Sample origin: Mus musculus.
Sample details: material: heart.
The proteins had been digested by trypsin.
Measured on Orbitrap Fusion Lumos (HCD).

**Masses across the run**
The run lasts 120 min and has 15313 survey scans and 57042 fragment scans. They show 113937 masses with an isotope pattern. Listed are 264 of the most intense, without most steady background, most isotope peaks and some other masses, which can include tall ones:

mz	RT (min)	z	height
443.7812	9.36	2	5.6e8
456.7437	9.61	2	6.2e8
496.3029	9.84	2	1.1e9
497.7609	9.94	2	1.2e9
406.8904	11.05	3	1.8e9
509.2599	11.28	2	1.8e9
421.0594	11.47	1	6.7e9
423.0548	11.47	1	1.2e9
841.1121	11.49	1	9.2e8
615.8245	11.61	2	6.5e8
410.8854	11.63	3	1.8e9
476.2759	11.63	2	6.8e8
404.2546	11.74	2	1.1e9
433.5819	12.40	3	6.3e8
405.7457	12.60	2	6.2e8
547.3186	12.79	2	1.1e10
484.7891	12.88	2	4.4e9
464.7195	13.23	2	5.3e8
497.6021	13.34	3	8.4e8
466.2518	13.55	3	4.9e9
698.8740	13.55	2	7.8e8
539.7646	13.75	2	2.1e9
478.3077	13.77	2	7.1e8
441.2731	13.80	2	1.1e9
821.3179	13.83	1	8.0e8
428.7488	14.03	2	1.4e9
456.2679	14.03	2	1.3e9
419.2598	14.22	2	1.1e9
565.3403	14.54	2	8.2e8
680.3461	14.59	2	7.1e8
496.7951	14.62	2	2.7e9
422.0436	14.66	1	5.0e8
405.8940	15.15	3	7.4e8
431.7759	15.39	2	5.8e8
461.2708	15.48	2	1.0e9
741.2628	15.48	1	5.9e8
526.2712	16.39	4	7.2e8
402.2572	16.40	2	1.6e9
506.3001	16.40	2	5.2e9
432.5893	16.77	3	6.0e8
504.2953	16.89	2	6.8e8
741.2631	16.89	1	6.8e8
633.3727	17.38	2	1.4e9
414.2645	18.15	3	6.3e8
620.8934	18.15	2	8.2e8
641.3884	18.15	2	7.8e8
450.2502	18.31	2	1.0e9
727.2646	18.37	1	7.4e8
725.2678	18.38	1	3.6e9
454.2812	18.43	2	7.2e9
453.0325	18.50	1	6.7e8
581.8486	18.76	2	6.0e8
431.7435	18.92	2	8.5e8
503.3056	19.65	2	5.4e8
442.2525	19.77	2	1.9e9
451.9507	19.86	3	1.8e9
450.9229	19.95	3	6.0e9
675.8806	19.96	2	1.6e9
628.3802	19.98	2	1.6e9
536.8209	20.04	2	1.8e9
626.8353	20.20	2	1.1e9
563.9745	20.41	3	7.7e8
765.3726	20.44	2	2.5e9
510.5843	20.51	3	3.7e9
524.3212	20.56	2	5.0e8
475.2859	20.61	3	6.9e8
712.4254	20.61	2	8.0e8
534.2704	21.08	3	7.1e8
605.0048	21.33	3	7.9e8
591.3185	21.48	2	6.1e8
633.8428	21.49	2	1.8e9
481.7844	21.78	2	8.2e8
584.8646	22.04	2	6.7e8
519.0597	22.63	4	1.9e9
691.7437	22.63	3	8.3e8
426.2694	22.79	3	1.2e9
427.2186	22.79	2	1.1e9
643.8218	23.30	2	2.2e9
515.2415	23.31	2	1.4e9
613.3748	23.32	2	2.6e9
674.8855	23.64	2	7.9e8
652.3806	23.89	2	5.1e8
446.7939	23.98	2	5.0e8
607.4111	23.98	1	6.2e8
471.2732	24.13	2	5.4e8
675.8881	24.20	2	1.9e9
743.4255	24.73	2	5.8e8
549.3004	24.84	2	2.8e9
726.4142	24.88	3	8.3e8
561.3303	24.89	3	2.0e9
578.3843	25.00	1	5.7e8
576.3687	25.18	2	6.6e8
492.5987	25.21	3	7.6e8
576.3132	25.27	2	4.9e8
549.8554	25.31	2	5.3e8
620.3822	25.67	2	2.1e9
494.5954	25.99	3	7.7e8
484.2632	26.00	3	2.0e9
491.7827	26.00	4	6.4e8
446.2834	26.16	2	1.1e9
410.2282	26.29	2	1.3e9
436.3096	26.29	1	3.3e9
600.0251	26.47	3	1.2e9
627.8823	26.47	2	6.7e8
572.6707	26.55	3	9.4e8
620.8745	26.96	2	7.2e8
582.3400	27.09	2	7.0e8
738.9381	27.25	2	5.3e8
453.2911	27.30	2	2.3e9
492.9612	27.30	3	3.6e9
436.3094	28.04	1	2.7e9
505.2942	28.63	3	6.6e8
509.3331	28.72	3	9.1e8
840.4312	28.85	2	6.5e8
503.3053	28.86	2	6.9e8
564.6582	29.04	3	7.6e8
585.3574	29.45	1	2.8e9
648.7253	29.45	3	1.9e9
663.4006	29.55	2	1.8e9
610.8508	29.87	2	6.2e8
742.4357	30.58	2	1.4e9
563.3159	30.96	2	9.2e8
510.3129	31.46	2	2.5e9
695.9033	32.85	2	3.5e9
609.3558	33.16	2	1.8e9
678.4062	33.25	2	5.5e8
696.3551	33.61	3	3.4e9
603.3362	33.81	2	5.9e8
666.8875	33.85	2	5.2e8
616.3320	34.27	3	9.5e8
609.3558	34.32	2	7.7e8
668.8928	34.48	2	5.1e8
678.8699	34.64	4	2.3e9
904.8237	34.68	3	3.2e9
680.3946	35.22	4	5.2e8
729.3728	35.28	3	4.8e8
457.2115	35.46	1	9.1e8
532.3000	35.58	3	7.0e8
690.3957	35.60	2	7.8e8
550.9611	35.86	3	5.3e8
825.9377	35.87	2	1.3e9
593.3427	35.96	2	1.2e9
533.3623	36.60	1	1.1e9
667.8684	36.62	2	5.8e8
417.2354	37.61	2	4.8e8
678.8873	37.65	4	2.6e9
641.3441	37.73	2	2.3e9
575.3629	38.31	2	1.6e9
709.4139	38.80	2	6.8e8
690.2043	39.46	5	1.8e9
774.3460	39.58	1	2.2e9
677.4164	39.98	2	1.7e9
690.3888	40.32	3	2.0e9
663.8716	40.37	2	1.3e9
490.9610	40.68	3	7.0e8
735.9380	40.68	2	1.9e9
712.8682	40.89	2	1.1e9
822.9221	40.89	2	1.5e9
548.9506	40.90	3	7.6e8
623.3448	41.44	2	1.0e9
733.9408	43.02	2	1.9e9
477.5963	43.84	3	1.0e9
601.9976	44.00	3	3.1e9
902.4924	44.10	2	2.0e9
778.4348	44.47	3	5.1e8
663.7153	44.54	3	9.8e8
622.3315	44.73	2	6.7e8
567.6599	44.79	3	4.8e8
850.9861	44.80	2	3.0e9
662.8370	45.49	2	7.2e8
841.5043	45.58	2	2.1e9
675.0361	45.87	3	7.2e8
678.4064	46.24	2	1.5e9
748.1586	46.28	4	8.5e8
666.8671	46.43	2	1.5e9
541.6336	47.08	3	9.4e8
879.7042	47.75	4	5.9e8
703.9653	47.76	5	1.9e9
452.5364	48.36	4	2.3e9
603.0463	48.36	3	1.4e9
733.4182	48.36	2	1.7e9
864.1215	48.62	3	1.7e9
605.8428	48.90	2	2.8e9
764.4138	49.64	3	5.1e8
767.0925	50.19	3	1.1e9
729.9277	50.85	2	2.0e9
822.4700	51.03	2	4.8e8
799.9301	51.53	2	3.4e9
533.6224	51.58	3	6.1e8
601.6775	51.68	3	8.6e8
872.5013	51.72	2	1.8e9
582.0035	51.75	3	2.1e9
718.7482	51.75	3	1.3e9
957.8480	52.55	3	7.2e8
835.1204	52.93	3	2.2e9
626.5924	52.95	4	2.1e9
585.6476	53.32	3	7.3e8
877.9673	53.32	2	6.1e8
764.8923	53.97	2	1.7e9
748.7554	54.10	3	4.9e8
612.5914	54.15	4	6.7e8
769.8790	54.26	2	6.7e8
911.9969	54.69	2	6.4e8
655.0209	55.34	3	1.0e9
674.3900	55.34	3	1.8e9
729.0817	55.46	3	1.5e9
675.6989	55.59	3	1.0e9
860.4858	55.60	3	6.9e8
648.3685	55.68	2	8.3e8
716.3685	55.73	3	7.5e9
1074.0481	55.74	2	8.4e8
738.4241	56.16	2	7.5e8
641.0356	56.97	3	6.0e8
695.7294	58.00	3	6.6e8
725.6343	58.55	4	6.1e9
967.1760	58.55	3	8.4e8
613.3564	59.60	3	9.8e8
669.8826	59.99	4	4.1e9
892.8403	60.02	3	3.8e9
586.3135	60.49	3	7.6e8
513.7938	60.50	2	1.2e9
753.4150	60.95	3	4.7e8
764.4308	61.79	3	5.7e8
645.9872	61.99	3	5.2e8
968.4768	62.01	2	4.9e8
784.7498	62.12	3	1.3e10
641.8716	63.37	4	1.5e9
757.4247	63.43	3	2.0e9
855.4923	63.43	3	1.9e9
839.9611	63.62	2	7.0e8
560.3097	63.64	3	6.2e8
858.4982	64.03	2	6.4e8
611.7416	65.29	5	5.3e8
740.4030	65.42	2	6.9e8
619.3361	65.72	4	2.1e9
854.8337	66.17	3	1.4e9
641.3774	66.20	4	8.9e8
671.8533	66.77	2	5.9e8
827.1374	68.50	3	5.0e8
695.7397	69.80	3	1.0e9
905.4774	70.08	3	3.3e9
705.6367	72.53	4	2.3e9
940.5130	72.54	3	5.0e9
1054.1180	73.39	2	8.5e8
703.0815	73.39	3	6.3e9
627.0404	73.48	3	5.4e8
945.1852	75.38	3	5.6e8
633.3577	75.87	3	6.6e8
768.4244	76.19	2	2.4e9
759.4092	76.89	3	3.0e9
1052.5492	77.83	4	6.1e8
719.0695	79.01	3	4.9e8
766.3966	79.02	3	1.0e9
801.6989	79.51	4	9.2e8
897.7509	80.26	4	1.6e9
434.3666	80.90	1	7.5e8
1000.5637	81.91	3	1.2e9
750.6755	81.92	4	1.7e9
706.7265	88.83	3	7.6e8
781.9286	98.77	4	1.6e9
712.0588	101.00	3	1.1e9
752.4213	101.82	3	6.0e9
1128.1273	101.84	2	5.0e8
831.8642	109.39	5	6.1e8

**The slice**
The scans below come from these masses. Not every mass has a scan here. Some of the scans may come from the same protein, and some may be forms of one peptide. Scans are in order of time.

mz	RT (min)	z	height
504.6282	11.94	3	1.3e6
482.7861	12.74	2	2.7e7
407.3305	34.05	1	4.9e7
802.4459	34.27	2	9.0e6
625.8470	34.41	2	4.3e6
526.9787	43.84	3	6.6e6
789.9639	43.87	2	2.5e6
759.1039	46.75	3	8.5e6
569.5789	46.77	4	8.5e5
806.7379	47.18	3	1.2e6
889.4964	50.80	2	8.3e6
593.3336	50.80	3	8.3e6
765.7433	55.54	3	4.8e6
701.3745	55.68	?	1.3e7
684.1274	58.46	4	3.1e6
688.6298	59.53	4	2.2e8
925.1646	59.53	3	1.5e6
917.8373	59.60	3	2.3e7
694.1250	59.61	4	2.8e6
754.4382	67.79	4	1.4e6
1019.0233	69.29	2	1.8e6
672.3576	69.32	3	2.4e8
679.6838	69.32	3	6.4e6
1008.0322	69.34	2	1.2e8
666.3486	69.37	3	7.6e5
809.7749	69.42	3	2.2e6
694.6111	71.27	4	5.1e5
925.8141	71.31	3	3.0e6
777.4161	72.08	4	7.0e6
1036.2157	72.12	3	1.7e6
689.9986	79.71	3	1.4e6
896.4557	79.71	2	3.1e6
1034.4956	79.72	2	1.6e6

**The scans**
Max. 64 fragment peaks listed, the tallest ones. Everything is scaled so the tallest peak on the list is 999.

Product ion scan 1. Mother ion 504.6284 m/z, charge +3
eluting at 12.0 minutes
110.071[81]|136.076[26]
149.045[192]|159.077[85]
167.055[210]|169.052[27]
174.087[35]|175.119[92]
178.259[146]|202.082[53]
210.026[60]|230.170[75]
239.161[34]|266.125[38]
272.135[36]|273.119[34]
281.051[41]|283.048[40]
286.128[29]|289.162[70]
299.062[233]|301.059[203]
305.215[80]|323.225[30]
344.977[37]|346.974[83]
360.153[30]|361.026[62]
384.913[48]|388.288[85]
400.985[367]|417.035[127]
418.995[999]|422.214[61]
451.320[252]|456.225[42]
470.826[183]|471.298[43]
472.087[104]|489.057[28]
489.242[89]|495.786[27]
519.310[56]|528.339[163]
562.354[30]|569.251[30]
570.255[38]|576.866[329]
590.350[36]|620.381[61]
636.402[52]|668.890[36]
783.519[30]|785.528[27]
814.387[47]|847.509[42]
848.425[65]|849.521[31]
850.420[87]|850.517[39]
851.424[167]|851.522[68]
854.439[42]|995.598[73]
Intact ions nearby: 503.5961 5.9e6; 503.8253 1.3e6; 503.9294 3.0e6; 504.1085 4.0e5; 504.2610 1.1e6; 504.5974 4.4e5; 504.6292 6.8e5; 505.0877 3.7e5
Suggested sequence: SANSPDGK(tmtpro)K(tmtpro) (prob. 99%)
Peaks accounted for: y5(2+) = 576.866, y1 = 451.320, y3(2+) = 470.826, y4(2+) = 528.339, b2 = 159.077, cleaved tag = 305.215, y6(2+) = 620.381, y7-NH3(2+) = 668.890, b3 = 273.119, b4 = 360.153

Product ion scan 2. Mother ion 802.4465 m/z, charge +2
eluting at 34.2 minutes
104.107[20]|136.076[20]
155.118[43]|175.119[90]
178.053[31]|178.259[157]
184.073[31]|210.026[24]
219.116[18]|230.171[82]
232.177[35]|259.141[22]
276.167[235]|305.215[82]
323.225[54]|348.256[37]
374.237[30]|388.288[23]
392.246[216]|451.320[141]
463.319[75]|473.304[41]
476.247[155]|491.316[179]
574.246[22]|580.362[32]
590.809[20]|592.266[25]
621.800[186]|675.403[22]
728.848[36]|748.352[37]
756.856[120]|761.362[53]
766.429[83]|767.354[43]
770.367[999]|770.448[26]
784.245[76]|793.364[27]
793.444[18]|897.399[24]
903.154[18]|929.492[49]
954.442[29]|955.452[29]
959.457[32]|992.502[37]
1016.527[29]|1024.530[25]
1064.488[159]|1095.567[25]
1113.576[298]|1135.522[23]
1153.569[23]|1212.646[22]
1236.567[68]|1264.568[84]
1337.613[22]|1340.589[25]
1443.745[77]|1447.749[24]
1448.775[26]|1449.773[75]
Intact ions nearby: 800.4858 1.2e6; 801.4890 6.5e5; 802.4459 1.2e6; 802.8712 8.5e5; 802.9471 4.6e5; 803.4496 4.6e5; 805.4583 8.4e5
Suggested sequence: (tmtpro)-SVPSYGEEK(tmtpro) (prob. 99%)
Peaks accounted for: y7 = 1113.576, b1 = 392.246, b2 = 491.316, y1 = 451.320, y4 = 766.429, cleaved tag = 305.215, a2 = 463.319, y5 = 929.492, b2-H2O = 473.304, y2 = 580.362, y6 = 1016.527, y7-H2O = 1095.567, b7 = 1024.530, b8 = 1153.569, y8 = 1212.646, b4 = 675.403, immonium Y = 136.076, parent-H2O(2+) = 793.444

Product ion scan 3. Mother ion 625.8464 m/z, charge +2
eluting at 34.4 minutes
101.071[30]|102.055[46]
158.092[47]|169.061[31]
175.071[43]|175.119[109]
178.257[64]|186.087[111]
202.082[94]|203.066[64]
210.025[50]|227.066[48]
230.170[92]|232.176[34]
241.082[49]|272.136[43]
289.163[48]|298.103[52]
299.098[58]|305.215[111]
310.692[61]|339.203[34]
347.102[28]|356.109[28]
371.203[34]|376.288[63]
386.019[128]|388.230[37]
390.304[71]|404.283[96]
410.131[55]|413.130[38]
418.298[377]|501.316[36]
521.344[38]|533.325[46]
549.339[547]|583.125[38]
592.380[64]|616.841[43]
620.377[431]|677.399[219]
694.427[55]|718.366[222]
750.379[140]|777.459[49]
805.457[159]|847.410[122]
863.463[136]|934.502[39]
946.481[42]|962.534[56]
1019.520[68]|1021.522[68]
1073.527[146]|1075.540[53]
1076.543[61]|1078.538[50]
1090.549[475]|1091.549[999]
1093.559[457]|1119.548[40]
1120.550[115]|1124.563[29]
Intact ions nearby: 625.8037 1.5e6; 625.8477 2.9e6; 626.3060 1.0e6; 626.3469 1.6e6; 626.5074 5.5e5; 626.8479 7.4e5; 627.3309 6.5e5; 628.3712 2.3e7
Suggested sequence: (tmtpro)-VEGC(cam)LVGGR (prob. 99%)
Peaks accounted for: y7 = 718.366, b4 = 750.379, b5 = 863.463, y8 = 847.410, cleaved tag = 305.215, y1 = 175.119, b1 = 404.283, a1 = 376.288, b6 = 962.534, y3 = 289.163, y1-NH3 = 158.092, b2 = 533.325, immonium E = 102.055, y3-NH3 = 272.136, parent-H2O(2+) = 616.841, y4 = 388.230, y5 = 501.316, y4-NH3 = 371.203

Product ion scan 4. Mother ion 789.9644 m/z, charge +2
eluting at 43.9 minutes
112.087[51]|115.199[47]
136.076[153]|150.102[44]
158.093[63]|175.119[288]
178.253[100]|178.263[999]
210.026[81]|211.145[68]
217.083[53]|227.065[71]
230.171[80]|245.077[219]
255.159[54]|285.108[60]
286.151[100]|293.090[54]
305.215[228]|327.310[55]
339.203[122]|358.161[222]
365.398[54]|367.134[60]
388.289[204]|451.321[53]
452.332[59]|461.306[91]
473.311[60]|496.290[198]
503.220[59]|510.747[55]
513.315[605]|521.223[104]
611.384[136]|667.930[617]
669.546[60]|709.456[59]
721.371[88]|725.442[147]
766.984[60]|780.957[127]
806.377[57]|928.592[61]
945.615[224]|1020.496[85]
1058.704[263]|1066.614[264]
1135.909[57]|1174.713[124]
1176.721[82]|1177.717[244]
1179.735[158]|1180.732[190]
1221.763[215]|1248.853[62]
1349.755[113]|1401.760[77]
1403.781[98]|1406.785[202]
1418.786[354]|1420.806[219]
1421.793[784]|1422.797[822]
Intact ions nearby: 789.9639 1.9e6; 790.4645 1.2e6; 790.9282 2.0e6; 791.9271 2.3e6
Suggested sequence: EDLYLK(tmtpro)PIQR (prob. 99%)
Peaks accounted for: y8(2+) = 667.930, y4 = 513.315, y1 = 175.119, b6 = 1066.614, y6 = 1058.704, cleaved tag = 305.215, y5 = 945.615, b3 = 358.161, b2 = 245.077, y7 = 1221.763, y4-NH3 = 496.290, immonium Y = 136.076, y9(2+) = 725.442, y7(2+) = 611.384, parent-H2O(2+) = 780.957, internal PIQ = 339.203, b4 = 521.223, y2-NH3 = 286.151, b2-H2O = 227.065, y1-NH3 = 158.093, y5-NH3 = 928.592, y5(2+) = 473.311, b4-H2O = 503.220, internal YLK(tmtpro) = 709.456, a2 = 217.083, immonium R-NH3 = 112.087

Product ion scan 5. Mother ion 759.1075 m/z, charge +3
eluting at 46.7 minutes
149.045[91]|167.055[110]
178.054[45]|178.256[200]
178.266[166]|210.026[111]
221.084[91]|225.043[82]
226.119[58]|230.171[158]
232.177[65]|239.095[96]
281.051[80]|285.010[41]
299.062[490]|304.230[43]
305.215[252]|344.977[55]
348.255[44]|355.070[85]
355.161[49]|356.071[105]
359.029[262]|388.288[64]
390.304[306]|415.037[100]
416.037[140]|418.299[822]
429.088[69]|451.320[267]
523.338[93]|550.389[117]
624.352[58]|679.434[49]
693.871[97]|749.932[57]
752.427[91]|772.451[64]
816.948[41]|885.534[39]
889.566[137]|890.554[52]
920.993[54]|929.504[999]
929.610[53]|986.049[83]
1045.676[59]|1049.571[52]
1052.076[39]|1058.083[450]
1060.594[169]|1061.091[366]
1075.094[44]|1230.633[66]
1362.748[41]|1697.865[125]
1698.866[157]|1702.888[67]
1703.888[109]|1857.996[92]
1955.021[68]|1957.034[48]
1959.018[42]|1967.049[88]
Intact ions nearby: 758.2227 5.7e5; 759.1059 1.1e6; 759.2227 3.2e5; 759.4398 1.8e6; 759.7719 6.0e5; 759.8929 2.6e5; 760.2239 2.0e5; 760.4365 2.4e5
Suggested sequence: (tmtpro)-LPQETAGNDRPIEVK(tmtpro) (prob. 90%)
Peaks accounted for: y14(2+) = 929.504, b1 = 418.299, a1 = 390.304, y1 = 451.320, cleaved tag = 305.215, y5 = 889.566, y2 = 550.389, b10(2+) = 693.871, y6(2+) = 523.338, y14 = 1857.996, y11(2+) = 752.427, b9 = 1230.633, b4 = 772.451, y6 = 1045.676, y14-NH3(2+) = 920.993, internal PQE = 355.161, y3 = 679.434, y12(2+) = 816.948

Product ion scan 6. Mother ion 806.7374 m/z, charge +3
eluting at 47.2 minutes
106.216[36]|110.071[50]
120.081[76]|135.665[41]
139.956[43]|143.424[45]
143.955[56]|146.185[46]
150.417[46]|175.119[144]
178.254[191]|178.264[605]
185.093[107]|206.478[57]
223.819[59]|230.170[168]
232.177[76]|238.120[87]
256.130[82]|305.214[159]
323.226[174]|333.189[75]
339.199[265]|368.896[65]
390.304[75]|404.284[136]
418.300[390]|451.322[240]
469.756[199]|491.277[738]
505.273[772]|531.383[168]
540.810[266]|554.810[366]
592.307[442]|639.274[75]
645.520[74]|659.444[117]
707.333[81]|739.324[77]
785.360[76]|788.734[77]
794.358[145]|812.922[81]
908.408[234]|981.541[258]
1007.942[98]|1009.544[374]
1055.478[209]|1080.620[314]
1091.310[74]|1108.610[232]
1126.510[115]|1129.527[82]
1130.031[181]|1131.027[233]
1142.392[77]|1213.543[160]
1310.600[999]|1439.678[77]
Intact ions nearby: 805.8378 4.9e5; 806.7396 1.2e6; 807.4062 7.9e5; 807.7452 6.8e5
Suggested sequence: (tmtpro)-RTDFNAVPSAFNSDTASASR (prob. 99%)
Peaks accounted for: y13 = 1310.600, b6(2+) = 505.273, y6 = 592.307, b6 = 1009.544, b7(2+) = 554.810, a7 = 1080.620, b3(2+) = 339.199, a6 = 981.541, y9 = 908.408, b7 = 1108.610, y10 = 1055.478, b5(2+) = 469.756, y12 = 1213.543, cleaved tag = 305.214, y8 = 794.358, y1 = 175.119, y11 = 1126.510, internal PS = 185.093, internal PSA-H2O = 238.120, internal PSA = 256.130, y7 = 707.333, b12(2+) = 812.922, immonium F = 120.081, y3 = 333.189

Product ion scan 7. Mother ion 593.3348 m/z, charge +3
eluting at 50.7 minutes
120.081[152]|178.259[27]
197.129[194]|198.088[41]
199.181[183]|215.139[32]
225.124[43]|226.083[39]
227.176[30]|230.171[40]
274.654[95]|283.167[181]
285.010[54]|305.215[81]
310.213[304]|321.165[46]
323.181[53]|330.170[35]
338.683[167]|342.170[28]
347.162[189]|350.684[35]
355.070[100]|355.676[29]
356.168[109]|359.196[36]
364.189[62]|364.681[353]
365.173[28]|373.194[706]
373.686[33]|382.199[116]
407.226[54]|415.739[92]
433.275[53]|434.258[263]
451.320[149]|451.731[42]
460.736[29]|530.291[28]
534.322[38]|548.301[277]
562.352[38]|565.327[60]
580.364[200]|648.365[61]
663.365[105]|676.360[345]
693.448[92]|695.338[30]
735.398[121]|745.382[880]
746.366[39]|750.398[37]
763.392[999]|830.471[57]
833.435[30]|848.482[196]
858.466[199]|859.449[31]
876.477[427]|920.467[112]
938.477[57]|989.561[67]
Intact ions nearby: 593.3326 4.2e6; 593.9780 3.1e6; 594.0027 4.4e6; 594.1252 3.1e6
Suggested sequence: (tmtpro)-QTESTSFLEK(tmtpro) (prob. 90%)
Peaks accounted for: y2 = 580.364, immonium F = 120.081, y1 = 451.320, b6-H2O = 920.467, b3 = 663.365, y3 = 693.448, cleaved tag = 305.215, b6 = 938.477, b1 = 433.275, y2-H2O = 562.352, b2 = 534.322, b4 = 750.398, b5-H2O = 833.435

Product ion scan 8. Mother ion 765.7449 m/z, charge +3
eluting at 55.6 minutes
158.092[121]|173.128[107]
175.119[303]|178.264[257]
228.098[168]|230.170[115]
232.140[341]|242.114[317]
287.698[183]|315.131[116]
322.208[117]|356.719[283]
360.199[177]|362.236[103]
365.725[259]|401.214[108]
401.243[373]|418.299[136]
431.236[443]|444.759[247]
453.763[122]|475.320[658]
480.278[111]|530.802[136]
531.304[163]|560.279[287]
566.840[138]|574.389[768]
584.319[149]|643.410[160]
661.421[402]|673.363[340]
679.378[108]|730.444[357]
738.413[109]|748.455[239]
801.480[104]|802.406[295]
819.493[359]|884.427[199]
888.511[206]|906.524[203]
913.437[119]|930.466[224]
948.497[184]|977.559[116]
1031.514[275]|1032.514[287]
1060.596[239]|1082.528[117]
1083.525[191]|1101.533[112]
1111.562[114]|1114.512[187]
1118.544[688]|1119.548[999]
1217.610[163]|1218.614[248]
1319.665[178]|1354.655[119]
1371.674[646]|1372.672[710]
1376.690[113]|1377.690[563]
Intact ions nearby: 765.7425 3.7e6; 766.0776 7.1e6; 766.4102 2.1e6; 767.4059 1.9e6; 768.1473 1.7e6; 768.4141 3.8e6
Suggested sequence: (tmtpro)-GLVSSASATVSTQELEAQGR (prob. 99%)
Peaks accounted for: b3 = 574.389, y13-NH3 = 1372.672, y10 = 1118.544, b2 = 475.320, y4 = 431.236, b4 = 661.421, b6 = 819.493, b5-H2O = 730.444, y2 = 232.140, y6 = 673.363, y1 = 175.119, y7 = 802.406, y9 13C = 1032.514, y5 = 560.279, y9 = 1031.514, b5 = 748.455, b9-H2O = 1060.596, y8 = 930.466, b7-H2O = 888.511, b7 = 906.524, y3 = 360.199, y11 = 1217.610, b4-H2O = 643.410, y1-NH3 = 158.092, y8-NH3 = 913.437, b8 = 977.559, b6-H2O = 801.480, b1 = 362.236
Apparently also in the isolation window: (tmtpro)-LTEGNEYVFR, 2+, precursor 766.41. Ions: y4 = 584.319, y7 = 884.427, b6 = 948.497, b7 = 1111.562, y9 = 1114.512

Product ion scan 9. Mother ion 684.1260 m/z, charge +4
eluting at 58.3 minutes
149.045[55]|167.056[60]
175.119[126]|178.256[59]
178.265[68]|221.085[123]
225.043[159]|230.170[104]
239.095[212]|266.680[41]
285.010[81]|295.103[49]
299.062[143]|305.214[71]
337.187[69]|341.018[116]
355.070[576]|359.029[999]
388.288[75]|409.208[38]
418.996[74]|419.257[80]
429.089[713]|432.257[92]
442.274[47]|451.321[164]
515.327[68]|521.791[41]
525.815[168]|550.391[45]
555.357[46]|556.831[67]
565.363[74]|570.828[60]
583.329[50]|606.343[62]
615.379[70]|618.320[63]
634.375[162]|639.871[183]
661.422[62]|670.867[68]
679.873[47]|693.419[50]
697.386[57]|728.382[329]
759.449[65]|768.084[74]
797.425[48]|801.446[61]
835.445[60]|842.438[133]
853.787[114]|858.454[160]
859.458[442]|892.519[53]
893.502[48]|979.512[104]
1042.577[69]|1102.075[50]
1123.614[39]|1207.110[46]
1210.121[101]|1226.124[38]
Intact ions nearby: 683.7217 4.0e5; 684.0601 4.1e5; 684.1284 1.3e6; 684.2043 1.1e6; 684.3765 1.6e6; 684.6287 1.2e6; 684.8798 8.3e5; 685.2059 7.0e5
Suggested sequence: (tmtpro)-ARPFPD(-h2o)GLAEDIDK(tmtpro)GEVSAR (prob. 85%)
Peaks accounted for: b11(2+) = 728.382, y9(2+) = 639.871, y7(2+) = 525.815, b13(2+) = 842.438, y1 = 175.119, y16(2+) = 979.512, y4 = 432.257, b16(3+) = 768.084, cleaved tag = 305.214, b2-NH3 = 515.327, b10(2+) = 670.867, b4-NH3 = 759.449, y6 = 618.320, b9(2+) = 606.343, internal IDK(tmtpro) = 661.422, b8(2+) = 570.828, y10(2+) = 697.386, y8(2+) = 583.329, y12(2+) = 797.425, parent-NH3(4+) = 679.873, b2(2+) = 266.680, b8-NH3 = 1123.614

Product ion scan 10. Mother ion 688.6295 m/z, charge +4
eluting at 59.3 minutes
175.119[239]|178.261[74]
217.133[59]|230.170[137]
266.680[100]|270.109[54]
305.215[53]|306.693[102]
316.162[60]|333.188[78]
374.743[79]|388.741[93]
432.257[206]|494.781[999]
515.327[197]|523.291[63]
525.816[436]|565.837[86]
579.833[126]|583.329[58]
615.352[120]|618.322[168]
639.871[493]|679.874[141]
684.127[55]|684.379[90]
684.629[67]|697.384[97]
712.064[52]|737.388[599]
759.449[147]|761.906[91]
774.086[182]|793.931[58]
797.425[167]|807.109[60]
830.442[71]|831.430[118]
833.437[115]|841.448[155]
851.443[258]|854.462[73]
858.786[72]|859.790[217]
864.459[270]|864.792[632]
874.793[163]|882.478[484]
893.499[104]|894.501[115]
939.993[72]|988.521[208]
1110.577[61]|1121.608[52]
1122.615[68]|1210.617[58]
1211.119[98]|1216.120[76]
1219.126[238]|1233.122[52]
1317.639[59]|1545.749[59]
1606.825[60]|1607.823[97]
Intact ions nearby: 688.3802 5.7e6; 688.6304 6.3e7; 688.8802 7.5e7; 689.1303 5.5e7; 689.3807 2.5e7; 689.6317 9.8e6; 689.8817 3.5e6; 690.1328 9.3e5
Relative to scan 9, the neutral mass is about 18.01 Da heavier. Recurring here: scan 9's y1, y4, y6, y7(2+), y8(2+), y9(2+), y10(2+) and y12(2+). Moved by the same mass, divided by the ion's charge: that scan's b8(2+) to 579.833, b9(2+) to 615.352, b10(2+) to 679.874, b11(2+) to 737.388, b13(2+) to 851.443.
Suggested sequence: (tmtpro)-ARPFPDGLAEDIDK(tmtpro)GEVSAR (prob. 99%)
Peaks accounted for: b6(2+) = 494.781, b11(2+) = 737.388, y9(2+) = 639.871, y14(2+) = 882.478, y7(2+) = 525.816, b13(2+) = 851.443, y1 = 175.119, y16(2+) = 988.521, y4 = 432.257, b2-NH3 = 515.327, b16(3+) = 774.086, y6 = 618.322, y12(2+) = 797.425, b4-NH3 = 759.449, b10(2+) = 679.874, b8(2+) = 579.833, b9(2+) = 615.352, b3-NH3(2+) = 306.693, b2(2+) = 266.680, y10(2+) = 697.384, b4(2+) = 388.741, y11(2+) = 761.906, parent-NH3(4+) = 684.379, y3 = 333.188, y15(2+) = 939.993, parent-NH3(4+) 13C = 684.629, b7(2+) = 523.291, y18(2+) = 1110.577, y3-NH3 = 316.162, b17(3+) = 807.109, b12(2+) = 793.931, y8(2+) = 583.329, parent-H2O(4+) = 684.127, internal PDG = 270.109, cleaved tag = 305.215, b14(3+) = 712.064

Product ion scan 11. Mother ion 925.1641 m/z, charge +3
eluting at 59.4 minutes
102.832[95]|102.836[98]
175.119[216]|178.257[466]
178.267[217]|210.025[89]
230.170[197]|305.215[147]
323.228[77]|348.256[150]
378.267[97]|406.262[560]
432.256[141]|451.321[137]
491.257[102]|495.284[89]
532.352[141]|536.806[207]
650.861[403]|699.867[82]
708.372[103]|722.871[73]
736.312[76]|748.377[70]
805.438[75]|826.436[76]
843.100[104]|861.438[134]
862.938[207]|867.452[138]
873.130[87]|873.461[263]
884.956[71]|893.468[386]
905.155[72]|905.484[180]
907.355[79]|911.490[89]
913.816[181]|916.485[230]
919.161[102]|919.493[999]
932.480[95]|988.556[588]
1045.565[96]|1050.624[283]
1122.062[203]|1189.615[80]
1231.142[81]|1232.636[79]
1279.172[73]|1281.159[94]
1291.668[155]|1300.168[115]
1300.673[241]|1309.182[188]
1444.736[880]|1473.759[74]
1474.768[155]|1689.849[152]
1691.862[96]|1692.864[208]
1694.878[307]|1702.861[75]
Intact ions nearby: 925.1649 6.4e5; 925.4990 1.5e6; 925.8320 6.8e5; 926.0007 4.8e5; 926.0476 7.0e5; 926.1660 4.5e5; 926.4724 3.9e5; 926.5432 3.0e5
Suggested sequence: (tmtpro)-ARPFPDGLAEDIDK(tmtpro)GEVSAR and a sodium ion in place of a proton (+21.982 Da), position not fixed by the fragments (prob. 40%)
Peaks accounted for: parent-NH3(3+) = 919.493, b6 = 988.556, y9(2+) = 650.861, y14(2+) = 893.468, y7 = 1050.624, b19(2+) 13C = 1300.673, y1 = 175.119, b19-NH3(2+) = 1291.668, a1 = 348.256, cleaved tag = 305.215, y4 = 432.256, b2 = 532.352, b19(2+) = 1300.168, y10(2+) = 708.372, parent-H2O(3+) = 919.161, b7 = 1045.565, y10-NH3(2+) = 699.867, b11 = 1473.759, y14-NH3(2+) = 884.956

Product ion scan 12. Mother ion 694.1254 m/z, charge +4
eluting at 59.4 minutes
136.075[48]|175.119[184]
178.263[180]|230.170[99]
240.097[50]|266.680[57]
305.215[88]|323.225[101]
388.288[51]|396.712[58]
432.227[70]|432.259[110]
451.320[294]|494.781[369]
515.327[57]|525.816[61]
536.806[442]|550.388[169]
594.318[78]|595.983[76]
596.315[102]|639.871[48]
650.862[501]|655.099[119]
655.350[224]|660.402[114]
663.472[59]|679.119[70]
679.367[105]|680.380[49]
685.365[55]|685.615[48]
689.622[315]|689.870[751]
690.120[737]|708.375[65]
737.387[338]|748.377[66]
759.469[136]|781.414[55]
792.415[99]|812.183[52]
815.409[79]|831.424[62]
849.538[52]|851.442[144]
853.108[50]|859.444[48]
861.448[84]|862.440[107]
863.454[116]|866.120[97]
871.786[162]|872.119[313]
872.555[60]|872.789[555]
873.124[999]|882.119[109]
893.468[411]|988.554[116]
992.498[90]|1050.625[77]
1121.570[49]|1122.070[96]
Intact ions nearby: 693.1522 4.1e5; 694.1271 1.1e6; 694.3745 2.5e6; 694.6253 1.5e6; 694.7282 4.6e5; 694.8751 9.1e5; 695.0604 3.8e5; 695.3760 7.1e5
Suggested sequence: (tmtpro)-ARPFPDGLAEDIDK(tmtpro)GEVSAR + a sodium ion in place of a proton (+21.982 Da) (site open) (prob. 40%)
Peaks accounted for: parent-NH3(4+) = 689.870, parent-NH3(4+) 13C = 690.120, y9(2+) = 650.862, y14(2+) = 893.468, b6(2+) = 494.781, b11(2+) = 737.387, parent-H2O(4+) = 689.622, y1 = 175.119, b6 = 988.554, y4 = 432.259, b13(2+) = 862.440, y14(3+) 13C = 596.315, y18(2+) 13C = 1122.070, cleaved tag = 305.215, y8(2+) = 594.318, y7 = 1050.625, y14(3+) = 595.983, y10(2+) = 708.375, y7(2+) = 525.816, b2(2+) = 266.680, b2-NH3 = 515.327, b16(3+) = 781.414, y18(2+) = 1121.570

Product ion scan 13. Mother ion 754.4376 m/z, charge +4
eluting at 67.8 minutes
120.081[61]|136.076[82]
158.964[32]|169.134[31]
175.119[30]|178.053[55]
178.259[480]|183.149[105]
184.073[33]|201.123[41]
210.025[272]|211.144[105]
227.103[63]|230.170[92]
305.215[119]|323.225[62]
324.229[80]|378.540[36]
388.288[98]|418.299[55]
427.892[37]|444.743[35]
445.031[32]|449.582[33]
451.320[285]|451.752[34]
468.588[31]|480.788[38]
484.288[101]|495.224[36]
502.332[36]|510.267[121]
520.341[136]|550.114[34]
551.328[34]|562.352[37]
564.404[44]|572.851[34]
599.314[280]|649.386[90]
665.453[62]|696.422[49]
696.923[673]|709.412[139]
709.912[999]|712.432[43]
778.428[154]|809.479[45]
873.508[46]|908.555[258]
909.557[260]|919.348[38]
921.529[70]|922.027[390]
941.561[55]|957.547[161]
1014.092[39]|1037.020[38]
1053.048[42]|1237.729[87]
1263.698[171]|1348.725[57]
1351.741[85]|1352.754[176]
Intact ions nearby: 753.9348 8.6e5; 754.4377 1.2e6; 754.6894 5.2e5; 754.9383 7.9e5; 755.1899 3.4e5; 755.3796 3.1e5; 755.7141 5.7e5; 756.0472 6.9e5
Suggested sequence: SK(tmtpro)EEPLLAPEENK(tmtpro)FETLK(tmtpro) (prob. 99%)
Peaks accounted for: y10(2+) = 922.027, y1 = 451.320, y11(2+) = 957.547, b4 = 778.428, b2 = 520.341, cleaved tag = 305.215, b3 = 649.386, internal PLL = 324.229, y3 = 665.453, immonium F = 120.081, y5 = 941.561, y9(2+) = 873.508, y2 = 564.404, y12(2+) = 1014.092, b2-H2O = 502.332, b7(2+) = 551.328

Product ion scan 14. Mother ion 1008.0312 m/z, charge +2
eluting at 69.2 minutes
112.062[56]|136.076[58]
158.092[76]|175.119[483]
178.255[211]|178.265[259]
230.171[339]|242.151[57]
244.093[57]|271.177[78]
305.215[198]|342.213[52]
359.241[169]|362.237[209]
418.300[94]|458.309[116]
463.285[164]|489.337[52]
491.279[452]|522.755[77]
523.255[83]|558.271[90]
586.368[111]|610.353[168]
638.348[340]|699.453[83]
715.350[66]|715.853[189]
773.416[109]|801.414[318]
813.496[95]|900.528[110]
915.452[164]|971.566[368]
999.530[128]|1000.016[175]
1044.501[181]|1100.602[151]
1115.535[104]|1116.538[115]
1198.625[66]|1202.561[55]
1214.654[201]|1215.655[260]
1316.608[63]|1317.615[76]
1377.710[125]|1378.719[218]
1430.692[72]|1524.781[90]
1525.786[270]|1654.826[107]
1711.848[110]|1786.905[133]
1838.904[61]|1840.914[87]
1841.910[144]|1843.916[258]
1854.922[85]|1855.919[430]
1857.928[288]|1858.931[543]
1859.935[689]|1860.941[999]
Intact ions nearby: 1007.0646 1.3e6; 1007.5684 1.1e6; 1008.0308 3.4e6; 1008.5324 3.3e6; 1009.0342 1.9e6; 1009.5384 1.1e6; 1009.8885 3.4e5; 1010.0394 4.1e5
Suggested sequence: (tmtpro)-GEFYNEASNLQVAIR (prob. 99%)
Peaks accounted for: y1 = 175.119, b2 = 491.279, y9 = 971.566, b3 = 638.348, b4 = 801.414, y11 13C = 1215.655, b1 = 362.237, y11 = 1214.654, cleaved tag = 305.215, b6 = 1044.501, y3 = 359.241, a3 = 610.353, a2 = 463.285, b5 = 915.452, y10 = 1100.602, y12 = 1377.710, y4 = 458.309, b7 13C = 1116.538, y5 = 586.368, y8 = 900.528, a4 = 773.416, b7 = 1115.535, y7 = 813.496, y13 = 1524.781, y6 = 699.453, y2-NH3 = 271.177, y1-NH3 = 158.092, b9 13C = 1317.615, b9 = 1316.608, immonium Y = 136.076, internal LQ = 242.151, internal NE = 244.093, b8 = 1202.561, y3-NH3 = 342.213

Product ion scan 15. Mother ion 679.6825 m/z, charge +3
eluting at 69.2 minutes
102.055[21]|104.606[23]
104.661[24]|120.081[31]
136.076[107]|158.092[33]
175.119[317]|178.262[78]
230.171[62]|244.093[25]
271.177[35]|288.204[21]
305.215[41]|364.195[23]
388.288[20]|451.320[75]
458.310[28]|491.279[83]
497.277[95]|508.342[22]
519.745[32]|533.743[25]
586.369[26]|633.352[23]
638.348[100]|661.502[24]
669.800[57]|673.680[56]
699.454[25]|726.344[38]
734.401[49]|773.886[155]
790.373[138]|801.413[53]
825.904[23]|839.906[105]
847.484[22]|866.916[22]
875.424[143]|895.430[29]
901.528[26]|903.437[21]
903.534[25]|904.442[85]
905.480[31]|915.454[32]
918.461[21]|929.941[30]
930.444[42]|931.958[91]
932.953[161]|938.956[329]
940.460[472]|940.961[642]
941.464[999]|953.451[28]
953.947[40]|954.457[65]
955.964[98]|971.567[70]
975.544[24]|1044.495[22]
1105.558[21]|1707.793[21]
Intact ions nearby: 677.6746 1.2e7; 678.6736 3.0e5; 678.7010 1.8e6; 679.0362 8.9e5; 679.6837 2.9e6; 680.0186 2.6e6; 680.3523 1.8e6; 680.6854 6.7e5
Against scan 14, the neutral mass is about 21.98 Da heavier. The peaks in common include scan 14's b3, b4, b5, y1, y4, y5, y6 and y9.
Suggested sequence: (tmtpro)-GEFYNEASNLQVAIR + a sodium ion in place of a proton (+21.982 Da) (site open) (prob. 90%)
Peaks accounted for: y1 = 175.119, y13(2+) = 773.886, immonium Y = 136.076, b3 = 638.348, b2 = 491.279, y9 = 971.567, parent-H2O(3+) = 673.680, b4 = 801.413, cleaved tag = 305.215, y2-NH3 = 271.177, y1-NH3 = 158.092, b5 = 915.454, immonium F = 120.081, y4 = 458.310, y5 = 586.369, y6 = 699.454, y2 = 288.204, immonium E = 102.055, y10-NH3 = 1105.558

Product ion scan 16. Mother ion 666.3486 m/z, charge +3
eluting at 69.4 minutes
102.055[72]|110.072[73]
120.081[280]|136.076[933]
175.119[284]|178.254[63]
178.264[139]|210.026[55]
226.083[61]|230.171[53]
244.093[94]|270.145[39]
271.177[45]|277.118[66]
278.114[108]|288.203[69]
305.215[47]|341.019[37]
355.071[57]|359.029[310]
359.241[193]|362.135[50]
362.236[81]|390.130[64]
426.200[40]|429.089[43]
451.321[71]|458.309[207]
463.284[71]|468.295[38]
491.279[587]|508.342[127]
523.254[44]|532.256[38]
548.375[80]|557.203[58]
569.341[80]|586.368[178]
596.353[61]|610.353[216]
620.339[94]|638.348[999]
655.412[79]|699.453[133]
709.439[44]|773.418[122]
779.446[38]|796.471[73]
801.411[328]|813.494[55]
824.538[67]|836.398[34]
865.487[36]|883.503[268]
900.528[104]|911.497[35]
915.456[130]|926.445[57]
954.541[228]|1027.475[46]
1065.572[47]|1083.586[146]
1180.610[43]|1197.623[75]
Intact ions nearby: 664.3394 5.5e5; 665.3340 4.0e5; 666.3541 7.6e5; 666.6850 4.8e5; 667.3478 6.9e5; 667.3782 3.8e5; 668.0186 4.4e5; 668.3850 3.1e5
Relative to scan 14, the neutral mass is about 18.02 Da lighter. Recurring here: scan 14's b5, y1, y3, y4, y5, y6, y7 and y8.
Suggested sequence: (tmtpro)-GEFYNE(-h2o)ASNLQVAIR (prob. 85%)
Peaks accounted for: b3 = 638.348, immonium Y = 136.076, b2 = 491.279, b4 = 801.411, y1 = 175.119, immonium F = 120.081, y8-NH3 = 883.503, y9-NH3 = 954.541, a3 = 610.353, y4 = 458.309, y3 = 359.241, y5 = 586.368, y6 = 699.453, b5 = 915.456, a4 = 773.418, internal YN = 278.114, y8 = 900.528, b3-H2O = 620.339, b1 = 362.236, y5-NH3 = 569.341, y7-NH3 = 796.471, immonium E = 102.055, a2 = 463.284, y2 = 288.203, internal EF = 277.118, internal NE(-h2o) = 226.083, y7 = 813.494, y10-NH3 = 1065.572, cleaved tag = 305.215, y2-NH3 = 271.177

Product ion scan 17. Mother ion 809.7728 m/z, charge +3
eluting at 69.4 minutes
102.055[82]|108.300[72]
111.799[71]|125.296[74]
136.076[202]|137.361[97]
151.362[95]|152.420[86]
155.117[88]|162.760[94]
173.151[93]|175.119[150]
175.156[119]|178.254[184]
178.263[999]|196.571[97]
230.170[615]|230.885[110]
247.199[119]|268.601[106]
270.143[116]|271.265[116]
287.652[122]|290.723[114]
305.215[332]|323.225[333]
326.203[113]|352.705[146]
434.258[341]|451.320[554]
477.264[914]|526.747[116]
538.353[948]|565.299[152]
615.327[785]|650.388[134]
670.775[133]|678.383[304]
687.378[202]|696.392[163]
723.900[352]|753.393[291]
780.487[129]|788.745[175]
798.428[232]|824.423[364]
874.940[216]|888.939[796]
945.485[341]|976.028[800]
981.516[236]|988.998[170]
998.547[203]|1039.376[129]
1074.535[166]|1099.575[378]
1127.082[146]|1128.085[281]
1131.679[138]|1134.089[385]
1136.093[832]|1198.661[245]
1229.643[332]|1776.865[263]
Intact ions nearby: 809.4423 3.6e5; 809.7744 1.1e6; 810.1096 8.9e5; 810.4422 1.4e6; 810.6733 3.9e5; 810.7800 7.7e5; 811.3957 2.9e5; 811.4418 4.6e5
Suggested sequence: (tmtpro)-GDARPAEIDSLW(diox)EISK(tmtpro) (prob. 90%)
Peaks accounted for: y2 = 538.353, b2 = 477.264, y14(2+) = 976.028, b13(2+) = 888.939, b9(2+) = 615.327, y1 = 451.320, b12(2+) = 824.423, b14(2+) = 945.485, cleaved tag = 305.215, b9 = 1229.643, b13 = 1776.865, y7 = 1198.661, y5-NH3 = 981.516, y5 = 998.547, b4-NH3 = 687.378, b15(2+) = 988.998, b4(2+) = 352.705, y4 = 780.487, immonium E = 102.055

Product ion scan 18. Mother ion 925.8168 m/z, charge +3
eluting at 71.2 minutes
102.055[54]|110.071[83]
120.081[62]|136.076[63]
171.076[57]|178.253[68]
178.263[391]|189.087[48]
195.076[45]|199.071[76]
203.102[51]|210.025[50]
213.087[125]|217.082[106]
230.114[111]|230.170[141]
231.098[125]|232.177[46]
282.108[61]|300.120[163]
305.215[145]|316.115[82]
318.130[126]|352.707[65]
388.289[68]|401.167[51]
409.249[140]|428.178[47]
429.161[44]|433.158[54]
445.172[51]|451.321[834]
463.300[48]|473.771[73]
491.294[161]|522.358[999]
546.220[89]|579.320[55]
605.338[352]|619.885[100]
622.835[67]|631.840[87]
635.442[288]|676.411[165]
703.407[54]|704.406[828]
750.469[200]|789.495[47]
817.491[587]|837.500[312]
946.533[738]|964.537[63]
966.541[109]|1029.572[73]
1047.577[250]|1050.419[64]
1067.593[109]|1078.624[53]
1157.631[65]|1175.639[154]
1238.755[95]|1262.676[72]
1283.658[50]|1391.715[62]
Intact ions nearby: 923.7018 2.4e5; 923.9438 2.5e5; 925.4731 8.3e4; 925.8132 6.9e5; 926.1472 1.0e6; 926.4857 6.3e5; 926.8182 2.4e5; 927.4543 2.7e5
Suggested sequence: (tmtpro)-WNVLETQSETSETESDIAK(tmtpro) (prob. 99%)
Peaks accounted for: y2 = 522.358, y1 = 451.321, b3 = 704.406, b5 = 946.533, b4 = 817.491, b2 = 605.338, y5 = 837.500, y3 = 635.442, b6 = 1047.577, y4 = 750.469, a3 = 676.411, internal SET-H2O = 300.120, b1 = 491.294, b7 = 1175.639, cleaved tag = 305.215, internal SET = 318.130, internal ET = 231.098, internal ET-H2O = 213.087, internal TQ = 230.114, y6 = 966.541, y7 = 1067.593, internal SE = 217.082, internal SE-H2O = 199.071, b6-H2O = 1029.572, b8 = 1262.676, b7-H2O = 1157.631, b9 = 1391.715, internal TS-H2O = 171.076, immonium E = 102.055, internal TESD = 433.158, internal ET-CO = 203.102, y9 = 1283.658, a1 = 463.300, internal TS = 189.087, a4 = 789.495

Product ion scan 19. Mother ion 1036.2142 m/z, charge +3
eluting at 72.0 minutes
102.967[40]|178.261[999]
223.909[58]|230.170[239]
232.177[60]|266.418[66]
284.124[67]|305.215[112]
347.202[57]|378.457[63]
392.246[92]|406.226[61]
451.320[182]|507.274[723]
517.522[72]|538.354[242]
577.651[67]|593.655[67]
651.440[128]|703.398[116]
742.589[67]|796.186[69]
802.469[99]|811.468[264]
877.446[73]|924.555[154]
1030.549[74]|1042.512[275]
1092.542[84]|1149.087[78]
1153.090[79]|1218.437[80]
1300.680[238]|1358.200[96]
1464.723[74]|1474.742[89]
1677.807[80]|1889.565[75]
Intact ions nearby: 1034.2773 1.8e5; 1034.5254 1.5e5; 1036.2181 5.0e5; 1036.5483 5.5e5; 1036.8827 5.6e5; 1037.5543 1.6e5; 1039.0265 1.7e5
Suggested sequence: (tmtpro)-SDPVVSYRETVSEESNVLC(cam)LSK(tmtpro) (prob. 99%)
Peaks accounted for: b2 = 507.274, b16(2+) = 1042.512, y4 = 811.468, y2 = 538.354, y20(2+) = 1300.680, y1 = 451.320, y5 = 924.555, y3 = 651.440, b4 = 703.398, cleaved tag = 305.215, b5 = 802.469, y21(2+) = 1358.200, b1 = 392.246, y17(2+) = 1153.090, parent-NH3(3+) = 1030.549, b13(2+) = 877.446

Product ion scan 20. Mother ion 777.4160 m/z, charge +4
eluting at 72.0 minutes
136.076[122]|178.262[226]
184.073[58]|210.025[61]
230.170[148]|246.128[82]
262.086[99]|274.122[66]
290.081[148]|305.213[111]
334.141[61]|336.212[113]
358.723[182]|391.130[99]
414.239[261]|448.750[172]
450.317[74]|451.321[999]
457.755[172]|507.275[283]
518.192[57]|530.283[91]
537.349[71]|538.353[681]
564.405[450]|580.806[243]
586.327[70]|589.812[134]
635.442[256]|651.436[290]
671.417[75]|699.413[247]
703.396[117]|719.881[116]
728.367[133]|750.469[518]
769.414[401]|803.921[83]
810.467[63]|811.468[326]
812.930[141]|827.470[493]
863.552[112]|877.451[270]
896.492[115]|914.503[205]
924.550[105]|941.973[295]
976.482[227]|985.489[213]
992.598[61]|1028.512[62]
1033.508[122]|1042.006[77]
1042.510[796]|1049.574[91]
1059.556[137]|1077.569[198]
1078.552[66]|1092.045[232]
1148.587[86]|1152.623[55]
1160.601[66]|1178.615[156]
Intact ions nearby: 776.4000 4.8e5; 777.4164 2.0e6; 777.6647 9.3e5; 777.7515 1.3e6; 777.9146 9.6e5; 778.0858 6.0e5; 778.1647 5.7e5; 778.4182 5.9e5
Same neutral mass as scan 19, in a different charge state and at about the same time. The peaks in common include that scan's b4, b13(2+), b16(2+), y1, y2, y3, y4 and y5.
Suggested sequence: (tmtpro)-SDPVVSYRETVSEESNVLC(cam)LSK(tmtpro) (prob. 99%)
Peaks accounted for: y1 = 451.321, b16(2+) = 1042.510, y2 = 538.353, b11(2+) = 769.414, y4 = 811.468, b14(2+) = 941.973, y3 = 651.436, b2 = 507.275, b13(2+) = 877.451, b17(2+) = 1092.045, b15-H2O(2+) = 976.482, b15(2+) = 985.489, b12(2+) = 812.930, immonium Y = 136.076, b16-H2O(2+) = 1033.508, b4 = 703.396, b10(2+) = 719.881, cleaved tag = 305.213, y5 = 924.550, b18(2+) = 1148.587, b12-H2O(2+) = 803.921, internal LC(cam)-CO = 246.128, internal LC(cam) = 274.122

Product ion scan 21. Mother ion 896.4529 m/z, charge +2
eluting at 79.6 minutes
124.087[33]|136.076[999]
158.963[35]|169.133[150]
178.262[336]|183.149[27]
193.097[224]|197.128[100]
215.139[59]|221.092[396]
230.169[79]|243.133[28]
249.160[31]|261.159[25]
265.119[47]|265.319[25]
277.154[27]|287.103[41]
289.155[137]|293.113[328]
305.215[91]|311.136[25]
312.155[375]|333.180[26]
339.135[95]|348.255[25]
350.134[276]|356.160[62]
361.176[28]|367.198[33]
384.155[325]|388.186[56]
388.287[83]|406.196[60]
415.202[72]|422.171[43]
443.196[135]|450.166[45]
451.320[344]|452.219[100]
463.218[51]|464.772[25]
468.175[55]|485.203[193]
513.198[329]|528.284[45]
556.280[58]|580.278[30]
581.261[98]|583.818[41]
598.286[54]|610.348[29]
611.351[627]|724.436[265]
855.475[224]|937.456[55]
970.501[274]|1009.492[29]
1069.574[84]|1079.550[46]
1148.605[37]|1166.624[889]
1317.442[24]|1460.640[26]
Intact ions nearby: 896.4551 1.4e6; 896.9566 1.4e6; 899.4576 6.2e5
Suggested sequence: YGYEIPVDMLC(cam)K(tmtpro) (prob. 99%)
Peaks accounted for: immonium Y = 136.076, y7 = 1166.624, y2 = 611.351, b2 = 221.092, internal PVD = 312.155, y1 = 451.320, b4 = 513.198, internal YE = 293.113, b3 = 384.155, internal GYE = 350.134, y5 = 970.501, y3 = 724.436, a2 = 193.097, y4 = 855.475, a4 = 485.203, internal PV-CO = 169.133, internal PVDM = 443.196, internal PV = 197.128, cleaved tag = 305.215, y6 = 1069.574, a3 = 356.160, internal YEI = 406.196, internal EI-CO = 215.139, internal PVDML = 556.280, internal YEI-H2O = 388.186, internal GYEI = 463.218, internal YE-CO = 265.119, y7(2+) = 583.818, y7-H2O = 1148.605, internal EI = 243.133

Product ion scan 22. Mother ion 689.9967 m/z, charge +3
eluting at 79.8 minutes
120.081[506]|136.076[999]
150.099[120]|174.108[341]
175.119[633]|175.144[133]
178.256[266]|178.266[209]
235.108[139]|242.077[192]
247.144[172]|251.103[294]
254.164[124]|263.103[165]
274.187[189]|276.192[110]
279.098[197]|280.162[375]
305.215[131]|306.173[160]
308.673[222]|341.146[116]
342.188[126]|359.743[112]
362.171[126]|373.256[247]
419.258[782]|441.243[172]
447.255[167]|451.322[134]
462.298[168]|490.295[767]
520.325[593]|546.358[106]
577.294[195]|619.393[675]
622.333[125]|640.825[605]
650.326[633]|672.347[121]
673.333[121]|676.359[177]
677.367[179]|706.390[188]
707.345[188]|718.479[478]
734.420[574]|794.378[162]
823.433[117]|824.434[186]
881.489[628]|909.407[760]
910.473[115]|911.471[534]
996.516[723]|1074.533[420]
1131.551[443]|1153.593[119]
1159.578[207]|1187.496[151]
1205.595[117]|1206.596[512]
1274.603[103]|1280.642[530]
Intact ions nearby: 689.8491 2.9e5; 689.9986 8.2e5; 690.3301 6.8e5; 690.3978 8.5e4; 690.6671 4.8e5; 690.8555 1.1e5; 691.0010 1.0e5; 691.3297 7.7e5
Suggested sequence: (tmtpro)-NAC(cam)GSDYDFDVFVVR (prob. 99%)
Peaks accounted for: immonium Y = 136.076, b1 = 419.258, b2 = 490.295, b6 = 909.407, y8 = 996.516, y5 = 619.393, y1 = 175.119, b3 = 650.326, y7 = 881.489, y4 = 520.325, y6 = 734.420, immonium F = 120.081, internal DY-CO = 251.103, y3 = 373.256, y9 = 1159.578, internal DY = 279.098, y2 = 274.187, b4 = 707.345, internal VF = 247.144, a2 = 462.298, internal DF = 263.103, b5 = 794.378, b8 = 1187.496, internal DF-CO = 235.108, cleaved tag = 305.215, internal FDV = 362.171, a3 = 622.333, y10 = 1274.603

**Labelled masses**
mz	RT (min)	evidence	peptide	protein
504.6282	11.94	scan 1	SANSPDGK(tmtpro)K(tmtpro)	Eef2
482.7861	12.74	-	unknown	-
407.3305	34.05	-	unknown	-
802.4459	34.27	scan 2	(tmtpro)-SVPSYGEEK(tmtpro)	Ppp1r3a
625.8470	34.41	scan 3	(tmtpro)-VEGC(cam)LVGGR	Ndufv1
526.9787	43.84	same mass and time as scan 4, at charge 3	EDLYLK(tmtpro)PIQR	Eef2
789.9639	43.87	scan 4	EDLYLK(tmtpro)PIQR	Eef2
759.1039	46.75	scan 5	(tmtpro)-LPQETAGNDRPIEVK(tmtpro)	Ppp1r3a
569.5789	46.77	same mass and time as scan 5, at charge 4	(tmtpro)-LPQETAGNDRPIEVK(tmtpro)	Ppp1r3a
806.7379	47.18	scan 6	(tmtpro)-RTDFNAVPSAFNSDTASASR	Ppp1r3a
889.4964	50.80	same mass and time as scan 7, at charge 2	(tmtpro)-QTESTSFLEK(tmtpro)	Psma6
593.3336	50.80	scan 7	(tmtpro)-QTESTSFLEK(tmtpro)	Psma6
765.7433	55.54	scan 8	(tmtpro)-GLVSSASATVSTQELEAQGR	Ppp1r3a
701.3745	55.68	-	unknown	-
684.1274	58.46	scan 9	(tmtpro)-ARPFPD(-h2o)GLAEDIDK(tmtpro)GEVSAR	Eef2
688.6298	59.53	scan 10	(tmtpro)-ARPFPDGLAEDIDK(tmtpro)GEVSAR	Eef2
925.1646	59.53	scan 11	(tmtpro)-ARPFPDGLAEDIDK(tmtpro)GEVSAR with a sodium ion in place of a proton (+21.982 Da); the site is not settled (only a guess)	Eef2, if the peptide is right
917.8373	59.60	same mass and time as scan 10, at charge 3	(tmtpro)-ARPFPDGLAEDIDK(tmtpro)GEVSAR	Eef2
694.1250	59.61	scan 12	(tmtpro)-ARPFPDGLAEDIDK(tmtpro)GEVSAR + a sodium ion in place of a proton (+21.982 Da) (site open) (only a guess)	Eef2, if the peptide is right
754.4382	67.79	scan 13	SK(tmtpro)EEPLLAPEENK(tmtpro)FETLK(tmtpro)	Ppp1r3a
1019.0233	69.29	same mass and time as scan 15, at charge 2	(tmtpro)-GEFYNEASNLQVAIR and a sodium ion in place of a proton (+21.982 Da), position not fixed by the fragments	Ndufv1
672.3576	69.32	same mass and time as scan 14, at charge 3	(tmtpro)-GEFYNEASNLQVAIR	Ndufv1
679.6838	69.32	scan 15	(tmtpro)-GEFYNEASNLQVAIR + a sodium ion in place of a proton (+21.982 Da) (site open)	Ndufv1
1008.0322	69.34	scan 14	(tmtpro)-GEFYNEASNLQVAIR	Ndufv1
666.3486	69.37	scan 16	(tmtpro)-GEFYNE(-h2o)ASNLQVAIR	Ndufv1
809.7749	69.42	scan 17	(tmtpro)-GDARPAEIDSLW(diox)EISK(tmtpro)	Ndufv1
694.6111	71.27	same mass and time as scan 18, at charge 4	(tmtpro)-WNVLETQSETSETESDIAK(tmtpro)	Ppp1r3a
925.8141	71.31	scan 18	(tmtpro)-WNVLETQSETSETESDIAK(tmtpro)	Ppp1r3a
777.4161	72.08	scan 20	(tmtpro)-SDPVVSYRETVSEESNVLC(cam)LSK(tmtpro)	Eef2
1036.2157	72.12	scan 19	(tmtpro)-SDPVVSYRETVSEESNVLC(cam)LSK(tmtpro)	Eef2
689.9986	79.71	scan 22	(tmtpro)-NAC(cam)GSDYDFDVFVVR	Ndufv1
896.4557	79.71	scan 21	YGYEIPVDMLC(cam)K(tmtpro)	Psma6
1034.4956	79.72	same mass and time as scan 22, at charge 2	(tmtpro)-NAC(cam)GSDYDFDVFVVR	Ndufv1

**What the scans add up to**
- Scans 1, 4, 9, 10, 19 and 20: 4 peptides of Elongation factor 2 (Eef2, P58252). These scans cover residues 276-284, 440-449, 573-594 and 606-625 of its 858 residues. Scans 11 and 12 may belong here too.
- Scans 2, 5, 6, 8, 13 and 18: 6 peptides of Protein phosphatase 1 regulatory subunit 3A (Ppp1r3a, Q99MR9). These scans cover residues 263-280, 632-650, 732-746, 868-887, 900-908 and 1012-1031 of its 1089 residues.
- Scans 3, 14, 15, 16, 17 and 22: 4 peptides of NADH dehydrogenase [ubiquinone] flavoprotein 1, mitochondrial (Ndufv1, Q91YT0). These scans cover residues 139-147, 160-174, 185-199 and 402-417 of its 464 residues.
- Scans 7 and 21: 2 peptides of Proteasome subunit alpha type-6 (Psma6, Q9QUM9). These scans cover residues 105-116 and 172-181 of its 246 residues.